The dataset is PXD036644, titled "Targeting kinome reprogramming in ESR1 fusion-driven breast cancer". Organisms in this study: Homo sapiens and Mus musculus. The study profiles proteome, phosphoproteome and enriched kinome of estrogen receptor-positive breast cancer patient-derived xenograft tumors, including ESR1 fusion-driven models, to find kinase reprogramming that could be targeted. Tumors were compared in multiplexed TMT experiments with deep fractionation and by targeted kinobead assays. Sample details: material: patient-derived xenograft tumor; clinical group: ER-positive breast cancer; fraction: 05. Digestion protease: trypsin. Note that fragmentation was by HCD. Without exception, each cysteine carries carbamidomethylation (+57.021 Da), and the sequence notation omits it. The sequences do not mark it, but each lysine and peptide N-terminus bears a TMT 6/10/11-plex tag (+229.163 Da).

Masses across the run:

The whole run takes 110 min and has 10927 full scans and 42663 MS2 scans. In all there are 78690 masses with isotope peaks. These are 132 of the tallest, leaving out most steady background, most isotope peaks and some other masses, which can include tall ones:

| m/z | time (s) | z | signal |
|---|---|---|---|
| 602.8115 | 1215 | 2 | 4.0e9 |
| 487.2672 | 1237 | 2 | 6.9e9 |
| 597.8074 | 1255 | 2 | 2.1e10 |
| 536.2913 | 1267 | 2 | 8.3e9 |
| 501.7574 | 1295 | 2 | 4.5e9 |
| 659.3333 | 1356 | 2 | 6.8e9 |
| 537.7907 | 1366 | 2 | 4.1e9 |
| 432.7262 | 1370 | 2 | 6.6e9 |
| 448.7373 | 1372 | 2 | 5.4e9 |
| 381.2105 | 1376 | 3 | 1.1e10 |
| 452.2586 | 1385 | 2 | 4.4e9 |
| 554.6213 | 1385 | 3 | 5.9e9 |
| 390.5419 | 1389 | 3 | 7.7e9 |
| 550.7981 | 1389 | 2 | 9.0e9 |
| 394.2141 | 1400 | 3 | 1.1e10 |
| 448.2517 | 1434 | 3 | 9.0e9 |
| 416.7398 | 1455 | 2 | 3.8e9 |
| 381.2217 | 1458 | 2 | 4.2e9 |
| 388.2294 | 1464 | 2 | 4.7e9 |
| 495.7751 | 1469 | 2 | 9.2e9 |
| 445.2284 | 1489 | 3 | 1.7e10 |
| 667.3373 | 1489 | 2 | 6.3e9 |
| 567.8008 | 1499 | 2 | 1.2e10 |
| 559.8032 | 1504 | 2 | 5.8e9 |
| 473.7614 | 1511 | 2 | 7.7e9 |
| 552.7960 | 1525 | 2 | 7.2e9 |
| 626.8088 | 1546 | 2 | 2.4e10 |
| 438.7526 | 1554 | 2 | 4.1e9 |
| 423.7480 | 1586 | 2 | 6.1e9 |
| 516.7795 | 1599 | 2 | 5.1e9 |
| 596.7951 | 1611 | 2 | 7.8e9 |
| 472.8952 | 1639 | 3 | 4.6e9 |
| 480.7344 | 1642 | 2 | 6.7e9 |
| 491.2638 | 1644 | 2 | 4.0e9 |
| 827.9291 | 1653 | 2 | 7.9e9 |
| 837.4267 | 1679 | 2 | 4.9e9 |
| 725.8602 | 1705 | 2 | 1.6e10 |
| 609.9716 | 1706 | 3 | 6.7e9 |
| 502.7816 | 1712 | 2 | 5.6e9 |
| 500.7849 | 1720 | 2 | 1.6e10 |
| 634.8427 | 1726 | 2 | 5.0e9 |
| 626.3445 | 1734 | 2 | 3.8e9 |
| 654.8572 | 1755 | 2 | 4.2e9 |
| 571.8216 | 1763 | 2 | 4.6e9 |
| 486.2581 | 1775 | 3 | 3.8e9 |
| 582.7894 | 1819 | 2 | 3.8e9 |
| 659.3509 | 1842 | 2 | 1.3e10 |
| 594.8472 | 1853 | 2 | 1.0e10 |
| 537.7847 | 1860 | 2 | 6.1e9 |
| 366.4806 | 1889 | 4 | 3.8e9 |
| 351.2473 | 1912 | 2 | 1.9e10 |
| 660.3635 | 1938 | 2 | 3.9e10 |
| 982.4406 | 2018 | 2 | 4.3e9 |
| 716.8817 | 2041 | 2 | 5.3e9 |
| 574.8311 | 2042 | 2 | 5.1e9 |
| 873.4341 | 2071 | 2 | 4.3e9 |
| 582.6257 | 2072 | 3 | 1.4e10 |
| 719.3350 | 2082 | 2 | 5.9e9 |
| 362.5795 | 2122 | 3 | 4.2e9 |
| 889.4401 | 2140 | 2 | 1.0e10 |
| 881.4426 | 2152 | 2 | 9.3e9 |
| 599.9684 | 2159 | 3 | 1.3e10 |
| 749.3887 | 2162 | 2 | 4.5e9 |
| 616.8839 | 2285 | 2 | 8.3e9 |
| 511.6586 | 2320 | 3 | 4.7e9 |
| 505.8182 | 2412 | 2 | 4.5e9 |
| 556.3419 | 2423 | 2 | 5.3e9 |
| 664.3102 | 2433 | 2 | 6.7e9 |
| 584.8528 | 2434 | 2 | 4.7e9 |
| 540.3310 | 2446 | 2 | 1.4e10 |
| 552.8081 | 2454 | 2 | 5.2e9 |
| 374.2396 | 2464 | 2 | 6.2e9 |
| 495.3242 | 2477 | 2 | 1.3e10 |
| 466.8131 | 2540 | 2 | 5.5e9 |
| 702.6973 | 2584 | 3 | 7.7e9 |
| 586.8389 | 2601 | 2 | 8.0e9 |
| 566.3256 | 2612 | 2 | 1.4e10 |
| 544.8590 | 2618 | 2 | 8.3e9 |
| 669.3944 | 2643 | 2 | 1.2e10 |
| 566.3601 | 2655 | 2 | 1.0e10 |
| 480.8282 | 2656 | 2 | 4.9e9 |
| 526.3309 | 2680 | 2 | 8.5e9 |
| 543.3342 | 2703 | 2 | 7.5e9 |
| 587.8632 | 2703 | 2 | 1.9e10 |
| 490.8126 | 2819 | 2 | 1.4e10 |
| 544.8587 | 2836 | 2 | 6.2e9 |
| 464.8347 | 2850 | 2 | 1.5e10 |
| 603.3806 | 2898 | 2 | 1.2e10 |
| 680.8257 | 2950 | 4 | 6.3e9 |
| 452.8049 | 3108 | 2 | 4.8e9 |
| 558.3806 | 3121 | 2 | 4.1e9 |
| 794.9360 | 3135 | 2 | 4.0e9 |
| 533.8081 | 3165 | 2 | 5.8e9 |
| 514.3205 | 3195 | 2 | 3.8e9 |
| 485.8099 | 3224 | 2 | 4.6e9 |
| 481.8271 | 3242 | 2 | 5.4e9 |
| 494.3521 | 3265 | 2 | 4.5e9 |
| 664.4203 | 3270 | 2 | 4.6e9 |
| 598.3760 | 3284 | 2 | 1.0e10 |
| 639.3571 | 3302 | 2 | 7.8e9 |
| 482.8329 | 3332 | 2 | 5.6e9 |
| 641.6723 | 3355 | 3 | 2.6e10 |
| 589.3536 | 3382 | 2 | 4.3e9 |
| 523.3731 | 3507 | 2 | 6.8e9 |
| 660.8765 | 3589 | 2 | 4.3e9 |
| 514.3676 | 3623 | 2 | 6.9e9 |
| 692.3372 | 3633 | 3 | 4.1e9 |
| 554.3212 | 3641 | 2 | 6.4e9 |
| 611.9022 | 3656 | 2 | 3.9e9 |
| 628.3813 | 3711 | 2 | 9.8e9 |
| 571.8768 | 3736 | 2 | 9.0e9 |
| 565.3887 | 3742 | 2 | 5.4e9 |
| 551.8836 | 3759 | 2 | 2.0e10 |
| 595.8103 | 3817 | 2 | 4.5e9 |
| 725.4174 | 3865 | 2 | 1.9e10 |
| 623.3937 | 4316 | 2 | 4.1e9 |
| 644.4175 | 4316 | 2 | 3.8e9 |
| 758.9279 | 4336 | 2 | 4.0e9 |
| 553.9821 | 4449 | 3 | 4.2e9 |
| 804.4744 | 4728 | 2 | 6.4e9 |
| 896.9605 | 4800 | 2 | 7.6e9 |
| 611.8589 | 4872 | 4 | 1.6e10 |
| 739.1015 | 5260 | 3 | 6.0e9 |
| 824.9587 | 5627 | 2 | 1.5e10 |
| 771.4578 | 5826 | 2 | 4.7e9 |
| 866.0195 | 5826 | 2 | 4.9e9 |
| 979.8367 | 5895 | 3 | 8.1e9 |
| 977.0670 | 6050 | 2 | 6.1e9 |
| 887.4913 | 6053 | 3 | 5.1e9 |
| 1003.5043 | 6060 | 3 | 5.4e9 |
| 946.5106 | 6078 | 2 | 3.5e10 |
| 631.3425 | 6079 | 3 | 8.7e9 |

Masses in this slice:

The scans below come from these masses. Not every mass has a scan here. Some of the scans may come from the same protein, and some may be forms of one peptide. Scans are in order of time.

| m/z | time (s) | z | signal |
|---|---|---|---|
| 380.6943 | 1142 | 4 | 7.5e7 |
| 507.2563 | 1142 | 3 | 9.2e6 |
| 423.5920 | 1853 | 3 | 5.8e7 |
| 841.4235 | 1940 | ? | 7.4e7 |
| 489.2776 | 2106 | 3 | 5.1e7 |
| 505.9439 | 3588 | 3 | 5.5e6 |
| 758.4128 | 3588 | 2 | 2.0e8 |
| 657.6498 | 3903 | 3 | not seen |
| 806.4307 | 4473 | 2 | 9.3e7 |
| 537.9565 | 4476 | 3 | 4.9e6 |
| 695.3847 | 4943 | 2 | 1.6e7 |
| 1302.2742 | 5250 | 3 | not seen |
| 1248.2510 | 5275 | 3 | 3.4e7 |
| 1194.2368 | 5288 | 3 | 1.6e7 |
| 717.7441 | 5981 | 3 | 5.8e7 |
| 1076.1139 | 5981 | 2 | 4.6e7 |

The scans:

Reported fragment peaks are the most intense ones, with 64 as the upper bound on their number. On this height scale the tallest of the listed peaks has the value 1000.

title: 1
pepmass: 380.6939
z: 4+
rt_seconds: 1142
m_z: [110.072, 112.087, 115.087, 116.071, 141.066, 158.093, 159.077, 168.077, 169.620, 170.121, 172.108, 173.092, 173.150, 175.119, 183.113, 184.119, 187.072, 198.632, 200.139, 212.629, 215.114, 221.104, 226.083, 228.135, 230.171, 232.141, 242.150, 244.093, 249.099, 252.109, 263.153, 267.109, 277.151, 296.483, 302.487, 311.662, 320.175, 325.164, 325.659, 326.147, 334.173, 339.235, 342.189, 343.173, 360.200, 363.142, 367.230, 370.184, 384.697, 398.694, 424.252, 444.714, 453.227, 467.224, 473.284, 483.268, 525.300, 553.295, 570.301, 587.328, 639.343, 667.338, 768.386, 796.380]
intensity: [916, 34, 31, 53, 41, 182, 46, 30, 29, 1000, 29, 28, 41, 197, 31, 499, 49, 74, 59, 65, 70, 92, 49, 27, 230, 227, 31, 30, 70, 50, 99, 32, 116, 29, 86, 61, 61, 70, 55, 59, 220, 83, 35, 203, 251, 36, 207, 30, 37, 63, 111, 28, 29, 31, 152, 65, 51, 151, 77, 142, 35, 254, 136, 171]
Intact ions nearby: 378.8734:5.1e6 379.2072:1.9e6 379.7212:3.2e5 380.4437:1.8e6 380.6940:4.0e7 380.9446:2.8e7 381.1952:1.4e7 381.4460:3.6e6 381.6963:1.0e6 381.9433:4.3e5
Candidates, best first: {"HGENEHNLQGR": 0.99}
Protein: 6-phosphofructo-2-kinase/fructose-2,6-bisphosphatase 3 (PFKFB3, Q16875)
Annotation: imm. H = 110.072, imm. R-NH3 = 112.087, y1-NH3 = 158.093, int(GE-CO) = 159.077, y1 = 175.119, b1^2 = 184.119, int(GE) = 187.072, int(NL-CO) = 200.139, b2^2 = 212.629, y2-NH3 = 215.114, int(EN-H2O) = 226.083, int(NL) = 228.135, tag ion = 230.171, y2 = 232.141, int(LQ) = 242.150, int(EN) = 244.093, int(EH-H2O) = 249.099, int(HN) = 252.109, int(EH) = 267.109, b3^2 = 277.151, b4-H2O^2 = 325.164, b4-NH3^2 = 325.659, b4^2 = 334.173, a1 = 339.235, y3-H2O = 342.189, y3-NH3 = 343.173, y3 = 360.200, b1 = 367.230, b5^2 = 398.694, b2 = 424.252, b6^2 = 467.224, y4 = 473.284, a3 = 525.300, b3 = 553.295, y5-NH3 = 570.301, y5 = 587.328, a4 = 639.343, b4 = 667.338, a5 = 768.386, b5 = 796.380

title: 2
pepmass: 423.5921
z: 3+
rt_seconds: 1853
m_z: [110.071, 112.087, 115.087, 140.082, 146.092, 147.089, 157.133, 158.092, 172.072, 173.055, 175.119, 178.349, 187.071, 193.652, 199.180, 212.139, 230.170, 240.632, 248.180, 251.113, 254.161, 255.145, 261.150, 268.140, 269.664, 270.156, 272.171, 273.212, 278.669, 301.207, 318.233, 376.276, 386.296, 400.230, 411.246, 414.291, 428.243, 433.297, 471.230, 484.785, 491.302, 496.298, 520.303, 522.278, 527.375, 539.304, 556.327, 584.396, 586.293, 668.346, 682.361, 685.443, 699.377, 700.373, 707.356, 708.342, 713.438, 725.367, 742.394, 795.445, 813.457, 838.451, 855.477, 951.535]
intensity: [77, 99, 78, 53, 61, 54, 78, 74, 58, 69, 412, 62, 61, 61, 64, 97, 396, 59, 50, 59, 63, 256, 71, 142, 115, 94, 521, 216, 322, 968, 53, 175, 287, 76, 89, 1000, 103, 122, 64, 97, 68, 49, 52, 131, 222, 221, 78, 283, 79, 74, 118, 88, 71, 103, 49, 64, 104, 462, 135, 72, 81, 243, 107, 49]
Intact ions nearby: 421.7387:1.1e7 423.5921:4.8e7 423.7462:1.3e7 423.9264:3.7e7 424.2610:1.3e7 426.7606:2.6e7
Candidates, best first: {"AILGEQRPR": 0.99}
Protein: Ribosome quality control complex subunit TCF25 (TCF25, Q9BQ70)
Annotation: imm. R-NH3 = 112.087, y1-NH3 = 158.092, y1 = 175.119, int(GE) = 187.071, tag ion = 230.170, y2-H2O = 254.161, y2-NH3 = 255.145, y4-NH3^2 = 270.156, y2 = 272.171, a1 = 273.212, y4^2 = 278.669, b1 = 301.207, a2 = 386.296, y3-NH3 = 411.246, b2 = 414.291, y7^2 = 428.243, int(GEQR) = 471.230, y8^2 = 484.785, b3 = 527.375, y4-NH3 = 539.304, y4 = 556.327, b4 = 584.396, y5-NH3 = 668.346, a5 = 685.443, b5 = 713.438, y6-NH3 = 725.367, y6 = 742.394, y7-NH3 = 838.451, y7 = 855.477, y8-NH3 = 951.535

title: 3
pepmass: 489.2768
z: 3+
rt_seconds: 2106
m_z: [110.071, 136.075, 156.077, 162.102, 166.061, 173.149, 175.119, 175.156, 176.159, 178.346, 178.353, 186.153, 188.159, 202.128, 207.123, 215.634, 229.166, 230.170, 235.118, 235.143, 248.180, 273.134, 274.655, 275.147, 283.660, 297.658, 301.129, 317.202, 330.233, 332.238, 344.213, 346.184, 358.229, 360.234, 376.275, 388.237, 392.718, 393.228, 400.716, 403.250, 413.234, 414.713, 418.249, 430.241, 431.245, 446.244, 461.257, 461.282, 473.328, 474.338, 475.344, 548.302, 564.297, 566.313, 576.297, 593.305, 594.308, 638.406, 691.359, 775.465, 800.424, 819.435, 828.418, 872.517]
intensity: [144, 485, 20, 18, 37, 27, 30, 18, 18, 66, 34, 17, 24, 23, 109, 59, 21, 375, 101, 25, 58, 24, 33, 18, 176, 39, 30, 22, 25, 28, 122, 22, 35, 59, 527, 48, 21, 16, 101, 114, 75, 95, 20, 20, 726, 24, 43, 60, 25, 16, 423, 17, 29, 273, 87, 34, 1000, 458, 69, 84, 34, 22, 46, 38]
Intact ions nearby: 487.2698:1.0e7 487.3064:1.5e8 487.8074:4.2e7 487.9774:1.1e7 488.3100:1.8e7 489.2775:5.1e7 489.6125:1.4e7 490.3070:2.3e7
Candidates, best first: {"NSYPHYVK": 0.99}
Protein: NADH-ubiquinone oxidoreductase chain 5 (MT-ND5, P03915)
Annotation: imm. H = 110.071, imm. Y = 136.075, int(PH-CO) = 207.123, tag ion = 230.170, int(PH) = 235.118, int(HY-CO) = 273.134, int(HY) = 301.129, b1 = 344.213, y1 = 376.275, y4^2 = 388.237, a2 = 403.250, b2-H2O = 413.234, b5^2 = 414.713, b2 = 431.245, y2 = 475.344, a3 = 566.313, b3-H2O = 576.297, b3 = 594.308, y3 = 638.406, b4 = 691.359, y4 = 775.465, a5 = 800.424, b5 = 828.418, y5 = 872.517

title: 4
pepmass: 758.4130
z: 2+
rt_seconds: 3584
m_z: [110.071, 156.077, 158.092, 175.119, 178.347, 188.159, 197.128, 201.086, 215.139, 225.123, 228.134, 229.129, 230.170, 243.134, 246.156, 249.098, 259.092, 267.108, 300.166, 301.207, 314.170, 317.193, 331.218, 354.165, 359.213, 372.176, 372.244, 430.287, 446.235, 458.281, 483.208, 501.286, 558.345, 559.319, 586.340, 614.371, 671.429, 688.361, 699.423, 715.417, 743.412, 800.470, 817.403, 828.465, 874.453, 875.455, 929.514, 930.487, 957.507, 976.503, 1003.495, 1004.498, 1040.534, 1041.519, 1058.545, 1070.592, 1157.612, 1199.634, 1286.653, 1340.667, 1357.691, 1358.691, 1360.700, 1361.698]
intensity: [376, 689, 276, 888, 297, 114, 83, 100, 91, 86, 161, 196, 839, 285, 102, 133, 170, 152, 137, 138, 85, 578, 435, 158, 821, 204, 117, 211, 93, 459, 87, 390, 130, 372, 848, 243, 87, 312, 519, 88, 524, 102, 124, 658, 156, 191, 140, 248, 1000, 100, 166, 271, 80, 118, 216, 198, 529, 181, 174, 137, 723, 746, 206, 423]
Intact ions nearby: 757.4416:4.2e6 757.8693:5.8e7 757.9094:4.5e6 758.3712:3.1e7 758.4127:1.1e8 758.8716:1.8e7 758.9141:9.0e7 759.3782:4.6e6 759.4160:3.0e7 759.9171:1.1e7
Candidates, best first: {"EVQLEELEAAR": 0.99}
Protein: Galactokinase (GALK1, P51570)
Annotation: y1-NH3 = 158.092, y1 = 175.119, int(EA) = 201.086, int(LE-CO) = 215.139, int(LE-H2O) = 225.123, int(VQ) = 228.134, y2-NH3 = 229.129, tag ion = 230.170, int(LE) = 243.134, y2 = 246.156, int(EE) = 259.092, y3-NH3 = 300.166, int(LEA) = 314.170, y3 = 317.193, a1 = 331.218, int(LEE-H2O) = 354.165, b1 = 359.213, int(LEE) = 372.176, a2 = 430.287, y4 = 446.235, b2 = 458.281, a3 = 558.345, y5 = 559.319, b3 = 586.340, a4 = 671.429, y6 = 688.361, b4 = 699.423, a5 = 800.470, y7 = 817.403, b5 = 828.465, a6 = 929.514, y8 = 930.487, b6 = 957.507, y9-H2O = 1040.534, y9-NH3 = 1041.519, y9 = 1058.545, b7 = 1070.592, y10 = 1157.612, b8 = 1199.634

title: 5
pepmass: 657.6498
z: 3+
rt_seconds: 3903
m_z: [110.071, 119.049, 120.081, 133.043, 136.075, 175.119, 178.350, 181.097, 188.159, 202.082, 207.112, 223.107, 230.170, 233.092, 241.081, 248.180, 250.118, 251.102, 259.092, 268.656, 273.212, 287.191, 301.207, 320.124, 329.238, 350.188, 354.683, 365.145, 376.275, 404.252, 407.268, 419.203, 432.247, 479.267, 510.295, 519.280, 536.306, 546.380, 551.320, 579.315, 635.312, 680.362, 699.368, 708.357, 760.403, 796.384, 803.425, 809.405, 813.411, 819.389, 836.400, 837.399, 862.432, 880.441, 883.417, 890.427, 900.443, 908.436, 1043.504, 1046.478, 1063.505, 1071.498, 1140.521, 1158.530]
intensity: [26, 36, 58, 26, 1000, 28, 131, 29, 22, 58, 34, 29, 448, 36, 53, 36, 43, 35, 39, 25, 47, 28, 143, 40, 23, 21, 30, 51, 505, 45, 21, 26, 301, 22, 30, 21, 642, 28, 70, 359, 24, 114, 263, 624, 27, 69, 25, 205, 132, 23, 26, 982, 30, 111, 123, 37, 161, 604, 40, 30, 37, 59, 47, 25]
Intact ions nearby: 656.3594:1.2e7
Candidates, best first: {"AMFEEAYSNYCK": 0.99}
Protein: Atypical kinase COQ8A, mitochondrial (COQ8A, Q8NI60)
Annotation: imm. F = 120.081, imm. C(cam) = 133.043, imm. Y = 136.075, int(SN) = 202.082, int(YS-CO) = 223.107, tag ion = 230.170, int(YS-H2O) = 233.092, int(EE-H2O) = 241.081, int(YS) = 251.102, int(EE) = 259.092, y2^2 = 268.656, a1 = 273.212, b1 = 301.207, y3^2 = 350.188, int(YSN) = 365.145, y1 = 376.275, a2 = 404.252, b2 = 432.247, y2-NH3 = 519.280, y2 = 536.306, a3 = 551.320, b3 = 579.315, a4 = 680.362, y3 = 699.368, b4 = 708.357, y4-NH3 = 796.384, a5 = 809.405, y4 = 813.411, b5-H2O = 819.389, b5 = 837.399, a6 = 880.441, y5-NH3 = 883.417, b6-H2O = 890.427, y5 = 900.443, b6 = 908.436, a7 = 1043.504, y6-NH3 = 1046.478, y6 = 1063.505, b7 = 1071.498, b8-H2O = 1140.521, b8 = 1158.530

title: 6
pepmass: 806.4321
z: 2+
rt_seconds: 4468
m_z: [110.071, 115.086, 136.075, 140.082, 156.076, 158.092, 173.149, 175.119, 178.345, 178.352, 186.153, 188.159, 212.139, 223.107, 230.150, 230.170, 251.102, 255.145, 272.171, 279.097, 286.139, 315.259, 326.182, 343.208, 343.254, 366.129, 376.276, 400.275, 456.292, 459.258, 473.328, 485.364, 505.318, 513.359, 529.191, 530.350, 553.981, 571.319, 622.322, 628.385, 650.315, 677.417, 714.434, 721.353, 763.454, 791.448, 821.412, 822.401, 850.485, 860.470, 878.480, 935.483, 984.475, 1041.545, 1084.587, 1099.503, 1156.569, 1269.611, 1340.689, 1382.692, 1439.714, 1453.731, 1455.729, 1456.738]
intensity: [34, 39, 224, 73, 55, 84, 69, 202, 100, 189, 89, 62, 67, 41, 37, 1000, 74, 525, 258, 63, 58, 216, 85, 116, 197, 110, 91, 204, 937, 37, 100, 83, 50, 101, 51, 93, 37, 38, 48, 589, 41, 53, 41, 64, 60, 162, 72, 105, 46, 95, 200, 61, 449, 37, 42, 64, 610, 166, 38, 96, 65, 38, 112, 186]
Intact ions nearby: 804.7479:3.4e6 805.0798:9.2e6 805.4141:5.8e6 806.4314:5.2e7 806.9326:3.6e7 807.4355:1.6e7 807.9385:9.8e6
Candidates, best first: {"LGLDYSYDLAPR": 0.99}
Protein: Phospholipase B-like 1 (PLBD1, Q6P4A8)
Annotation: imm. Y = 136.075, y1-NH3 = 158.092, y1 = 175.119, int(YS-CO) = 223.107, tag ion = 230.170, int(YS) = 251.102, y2-NH3 = 255.145, y2 = 272.171, int(DY) = 279.097, int(GLD) = 286.139, a1 = 315.259, y3-NH3 = 326.182, y3 = 343.208, b1 = 343.254, int(DYS) = 366.129, b2 = 400.275, y4 = 456.292, a3 = 485.364, b3 = 513.359, int(DYSY) = 529.191, y5 = 571.319, b4 = 628.385, a5 = 763.454, b5 = 791.448, y7 = 821.412, a6 = 850.485, b6-H2O = 860.470, b6 = 878.480, y8 = 984.475, b7 = 1041.545, y9 = 1099.503, b8 = 1156.569, y11 = 1269.611, b10 = 1340.689

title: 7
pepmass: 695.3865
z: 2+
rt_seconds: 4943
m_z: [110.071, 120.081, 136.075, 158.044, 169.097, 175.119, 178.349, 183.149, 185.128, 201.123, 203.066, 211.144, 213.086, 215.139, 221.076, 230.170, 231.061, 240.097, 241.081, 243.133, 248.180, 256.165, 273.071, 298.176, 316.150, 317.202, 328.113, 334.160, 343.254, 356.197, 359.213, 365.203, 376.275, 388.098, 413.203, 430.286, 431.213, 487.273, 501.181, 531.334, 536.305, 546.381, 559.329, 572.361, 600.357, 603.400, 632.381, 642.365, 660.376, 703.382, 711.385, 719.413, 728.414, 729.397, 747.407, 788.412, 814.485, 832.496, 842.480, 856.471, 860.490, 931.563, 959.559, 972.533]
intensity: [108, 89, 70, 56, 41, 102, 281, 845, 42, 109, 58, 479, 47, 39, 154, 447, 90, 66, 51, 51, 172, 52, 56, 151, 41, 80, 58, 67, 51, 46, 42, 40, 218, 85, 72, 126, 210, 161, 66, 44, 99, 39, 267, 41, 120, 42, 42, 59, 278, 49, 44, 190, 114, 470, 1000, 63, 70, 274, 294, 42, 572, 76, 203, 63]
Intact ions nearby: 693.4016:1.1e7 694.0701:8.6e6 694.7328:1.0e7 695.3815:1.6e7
Candidates, best first: {"SLETSLVPLSD": 0.99}
Protein: Galactokinase (GALK1, P51570)
Annotation: int(PL-CO) = 183.149, int(SL) = 201.123, y2-H2O = 203.066, int(PL) = 211.144, int(LE-CO) = 215.139, y2 = 221.076, tag ion = 230.170, int(LE) = 243.133, int(PLS) = 298.176, y3-H2O = 316.150, b1 = 317.202, y3 = 334.160, y4-H2O = 413.203, b2 = 430.286, y4 = 431.213, a3 = 531.334, b3 = 559.329, a4 = 632.381, b4-H2O = 642.365, b4 = 660.376, a5 = 719.413, b5-H2O = 729.397, b5 = 747.407, a6 = 832.496, b6-H2O = 842.480, b6 = 860.490, a7 = 931.563, b7 = 959.559

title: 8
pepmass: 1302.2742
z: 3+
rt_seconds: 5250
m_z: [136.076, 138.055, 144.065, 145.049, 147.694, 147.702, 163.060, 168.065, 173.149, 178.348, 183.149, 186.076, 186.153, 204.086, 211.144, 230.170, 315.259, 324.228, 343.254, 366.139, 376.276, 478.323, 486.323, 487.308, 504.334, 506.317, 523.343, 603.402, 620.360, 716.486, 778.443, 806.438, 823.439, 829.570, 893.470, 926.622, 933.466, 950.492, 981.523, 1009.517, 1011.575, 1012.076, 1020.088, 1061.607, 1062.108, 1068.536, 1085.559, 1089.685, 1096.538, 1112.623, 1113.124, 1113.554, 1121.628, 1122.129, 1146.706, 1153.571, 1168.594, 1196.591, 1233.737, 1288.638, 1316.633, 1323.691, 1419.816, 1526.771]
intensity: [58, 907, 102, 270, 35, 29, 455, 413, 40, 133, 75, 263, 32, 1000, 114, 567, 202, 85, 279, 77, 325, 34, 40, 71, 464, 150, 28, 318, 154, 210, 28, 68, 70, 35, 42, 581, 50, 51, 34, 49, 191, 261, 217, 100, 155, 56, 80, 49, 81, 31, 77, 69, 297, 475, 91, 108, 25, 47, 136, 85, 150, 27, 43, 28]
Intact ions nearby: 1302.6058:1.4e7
Candidates, best first: {"IYN[Glycan:HexNAc2Hex9]WSGYPLLVQK picked at isotope +1": 0.90}
Protein: Phospholipase B-like 1 (PLBD1, Q6P4A8)
Annotation: imm. Y = 136.076, ox HexNAc fragment = 138.055, ox HexNAc fragment = 144.065, ox HexNAc-2H2O = 168.065, int(PL-CO) = 183.149, ox HexNAc-H2O = 186.076, ox HexNAc = 204.086, int(PL) = 211.144, tag ion = 230.170, a1 = 315.259, int(PLL) = 324.228, b1 = 343.254, ox HexHexNAc = 366.139, y1 = 376.276, a2 = 478.323, y2-H2O = 486.323, y2-NH3 = 487.308, y2 = 504.334, b2 = 506.317, y3 = 603.402, b3 = 620.360, y4 = 716.486, a4 = 778.443, b4 = 806.438, y5 = 829.570, b5 = 893.470, y6 = 926.622, b6-NH3 = 933.466, b6 = 950.492, Y0^2 = 1020.088, a7 = 1085.559, y7 = 1089.685, b7-NH3 = 1096.538, b7 = 1113.554, Y1^2 = 1121.628, Y1^2 iso1 = 1122.129, y8 = 1146.706, y9 = 1233.737, b9 = 1323.691, y10 = 1419.816

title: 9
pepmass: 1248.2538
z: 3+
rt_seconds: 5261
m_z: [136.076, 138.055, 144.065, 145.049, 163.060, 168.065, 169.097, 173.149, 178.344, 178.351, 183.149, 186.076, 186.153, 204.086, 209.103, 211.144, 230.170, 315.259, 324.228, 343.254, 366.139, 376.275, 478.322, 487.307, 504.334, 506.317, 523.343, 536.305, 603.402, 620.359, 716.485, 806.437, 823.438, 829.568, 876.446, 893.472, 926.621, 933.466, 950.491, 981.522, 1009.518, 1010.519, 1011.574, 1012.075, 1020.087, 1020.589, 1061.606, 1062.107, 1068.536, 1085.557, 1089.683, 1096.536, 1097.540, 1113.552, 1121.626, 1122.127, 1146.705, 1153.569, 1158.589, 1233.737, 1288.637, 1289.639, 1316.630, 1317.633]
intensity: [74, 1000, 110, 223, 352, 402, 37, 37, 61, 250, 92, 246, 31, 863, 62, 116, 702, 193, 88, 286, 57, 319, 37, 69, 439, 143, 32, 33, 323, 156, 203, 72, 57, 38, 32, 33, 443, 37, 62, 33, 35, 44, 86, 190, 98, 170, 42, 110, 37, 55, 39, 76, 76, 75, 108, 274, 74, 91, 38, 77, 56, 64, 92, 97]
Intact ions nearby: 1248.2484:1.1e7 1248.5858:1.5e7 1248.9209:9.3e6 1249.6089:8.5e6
Candidates, best first: {"IYN[Glycan:HexNAc2Hex8]WSGYPLLVQK picked at isotope +1": 0.90}
Protein: Phospholipase B-like 1 (PLBD1, Q6P4A8)
Annotation: imm. Y = 136.076, ox HexNAc fragment = 138.055, ox HexNAc fragment = 144.065, ox HexNAc-2H2O = 168.065, int(PL-CO) = 183.149, ox HexNAc-H2O = 186.076, ox HexNAc = 204.086, int(PL) = 211.144, tag ion = 230.170, a1 = 315.259, int(PLL) = 324.228, b1 = 343.254, ox HexHexNAc = 366.139, y1 = 376.275, a2 = 478.322, y2-NH3 = 487.307, y2 = 504.334, b2 = 506.317, y3 = 603.402, b3 = 620.359, y4 = 716.485, b4 = 806.437, y5 = 829.568, b5-NH3 = 876.446, b5 = 893.472, y6 = 926.621, b6-NH3 = 933.466, b6 = 950.491, Y0^2 = 1020.087, Y0^2 iso1 = 1020.589, a7 = 1085.557, y7 = 1089.683, b7-NH3 = 1096.536, b7-NH3 iso1 = 1097.540, b7 = 1113.552, Y1^2 = 1121.626, Y1^2 iso1 = 1122.127, y8 = 1146.705, y9 = 1233.737

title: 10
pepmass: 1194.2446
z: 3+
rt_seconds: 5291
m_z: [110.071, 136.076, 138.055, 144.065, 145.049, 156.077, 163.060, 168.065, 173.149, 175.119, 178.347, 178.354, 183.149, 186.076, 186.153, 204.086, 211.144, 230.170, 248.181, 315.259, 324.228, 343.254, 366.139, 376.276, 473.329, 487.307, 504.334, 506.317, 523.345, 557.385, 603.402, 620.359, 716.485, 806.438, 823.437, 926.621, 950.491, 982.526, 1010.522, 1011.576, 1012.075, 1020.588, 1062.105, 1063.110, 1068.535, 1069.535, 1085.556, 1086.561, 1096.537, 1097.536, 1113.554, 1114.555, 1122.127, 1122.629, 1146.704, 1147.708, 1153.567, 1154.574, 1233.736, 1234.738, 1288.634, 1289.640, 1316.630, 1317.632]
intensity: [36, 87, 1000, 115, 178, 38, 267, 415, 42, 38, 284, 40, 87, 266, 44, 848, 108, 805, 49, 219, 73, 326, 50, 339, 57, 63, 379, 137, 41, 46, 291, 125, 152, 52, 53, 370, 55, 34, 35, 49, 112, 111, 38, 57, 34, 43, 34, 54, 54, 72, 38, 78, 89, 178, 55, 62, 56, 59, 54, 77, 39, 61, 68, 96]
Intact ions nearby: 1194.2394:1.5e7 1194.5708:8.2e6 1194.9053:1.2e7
Candidates, best first: none found

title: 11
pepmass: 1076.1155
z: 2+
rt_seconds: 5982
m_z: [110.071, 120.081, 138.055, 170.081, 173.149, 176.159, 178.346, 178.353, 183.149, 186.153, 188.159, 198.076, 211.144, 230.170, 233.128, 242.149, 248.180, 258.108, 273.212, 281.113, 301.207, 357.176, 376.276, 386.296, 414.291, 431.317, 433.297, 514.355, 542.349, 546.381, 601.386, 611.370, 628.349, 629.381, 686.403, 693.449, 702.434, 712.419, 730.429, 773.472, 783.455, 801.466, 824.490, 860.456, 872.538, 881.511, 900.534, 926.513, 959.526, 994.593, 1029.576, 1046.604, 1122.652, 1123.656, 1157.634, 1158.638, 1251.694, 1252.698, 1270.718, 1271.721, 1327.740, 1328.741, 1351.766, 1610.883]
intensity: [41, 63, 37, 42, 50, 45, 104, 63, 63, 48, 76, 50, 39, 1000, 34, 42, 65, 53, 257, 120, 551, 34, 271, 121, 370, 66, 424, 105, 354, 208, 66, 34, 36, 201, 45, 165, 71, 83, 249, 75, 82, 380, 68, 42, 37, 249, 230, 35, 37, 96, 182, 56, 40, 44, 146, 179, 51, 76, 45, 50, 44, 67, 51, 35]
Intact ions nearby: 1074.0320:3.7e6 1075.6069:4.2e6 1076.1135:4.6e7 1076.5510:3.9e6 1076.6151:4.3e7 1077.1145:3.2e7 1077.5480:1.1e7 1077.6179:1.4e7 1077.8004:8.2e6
Candidates, best first: {"ALQSTAVEQIGMFLGK": 0.99}
Protein: Atypical kinase COQ8A, mitochondrial (COQ8A, Q8NI60)
Annotation: imm. F = 120.081, tag ion = 230.170, int(LQ) = 242.149, int(EQ) = 258.108, a1 = 273.212, b1 = 301.207, int(VEQ) = 357.176, y1 = 376.276, a2 = 386.296, b2 = 414.291, y2 = 433.297, a3 = 514.355, b3 = 542.349, y3 = 546.381, a4 = 601.386, b4-H2O = 611.370, b4 = 629.381, y4 = 693.449, a5 = 702.434, b5-H2O = 712.419, b5 = 730.429, a6 = 773.472, b6-H2O = 783.455, b6 = 801.466, y5 = 824.490, a7 = 872.538, y6 = 881.511, b7 = 900.534, y7 = 994.593, b8 = 1029.576, y8 = 1122.652, y8 iso1 = 1123.656, b9 = 1157.634, b9 iso1 = 1158.638, y9 = 1251.694, b10-H2O = 1252.698, b10 = 1270.718, b10 iso1 = 1271.721, b11 = 1327.740, b11 iso1 = 1328.741

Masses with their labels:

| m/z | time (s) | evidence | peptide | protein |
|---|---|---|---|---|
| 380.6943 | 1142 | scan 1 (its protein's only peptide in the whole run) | HGENEHNLQGR | PFKFB3 (rests on one peptide) |
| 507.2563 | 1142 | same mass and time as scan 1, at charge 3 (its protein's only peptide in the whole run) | HGENEHNLQGR | PFKFB3 (rests on one peptide) |
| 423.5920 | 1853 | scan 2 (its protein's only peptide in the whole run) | AILGEQRPR | TCF25 (rests on one peptide) |
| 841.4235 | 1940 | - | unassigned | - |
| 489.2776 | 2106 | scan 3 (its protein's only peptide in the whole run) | NSYPHYVK | MT-ND5 (rests on one peptide) |
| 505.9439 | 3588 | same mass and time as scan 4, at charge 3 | EVQLEELEAAR | GALK1 |
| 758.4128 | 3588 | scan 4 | EVQLEELEAAR | GALK1 |
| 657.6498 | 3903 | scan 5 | AMFEEAYSNYCK | COQ8A |
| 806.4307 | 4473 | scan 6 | LGLDYSYDLAPR | PLBD1 |
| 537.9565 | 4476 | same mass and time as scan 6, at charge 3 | LGLDYSYDLAPR | PLBD1 |
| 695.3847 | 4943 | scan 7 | SLETSLVPLSD | GALK1 |
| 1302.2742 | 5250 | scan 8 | IYN[Glycan:HexNAc2Hex9]WSGYPLLVQK picked at isotope +1 | PLBD1 |
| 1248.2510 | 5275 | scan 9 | IYN[Glycan:HexNAc2Hex8]WSGYPLLVQK picked at isotope +1 | PLBD1 |
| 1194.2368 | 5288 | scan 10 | unassigned | - |
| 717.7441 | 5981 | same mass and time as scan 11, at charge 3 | ALQSTAVEQIGMFLGK | COQ8A |
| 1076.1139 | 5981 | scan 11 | ALQSTAVEQIGMFLGK | COQ8A |

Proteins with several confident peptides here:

- Scans 4 and 7: 2 peptides of Galactokinase (GALK1, P51570). These scans cover residues 205-215 and 257-267 of its 392 residues.
- Scans 5 and 11: 2 peptides of Atypical kinase COQ8A, mitochondrial (COQ8A, Q8NI60). These scans cover residues 42-57 and 631-642 of its 647 residues.
- Scans 6, 8 and 9: 2 peptides of Phospholipase B-like 1 (PLBD1, Q6P4A8). These scans cover residues 409-433 of its 553 residues.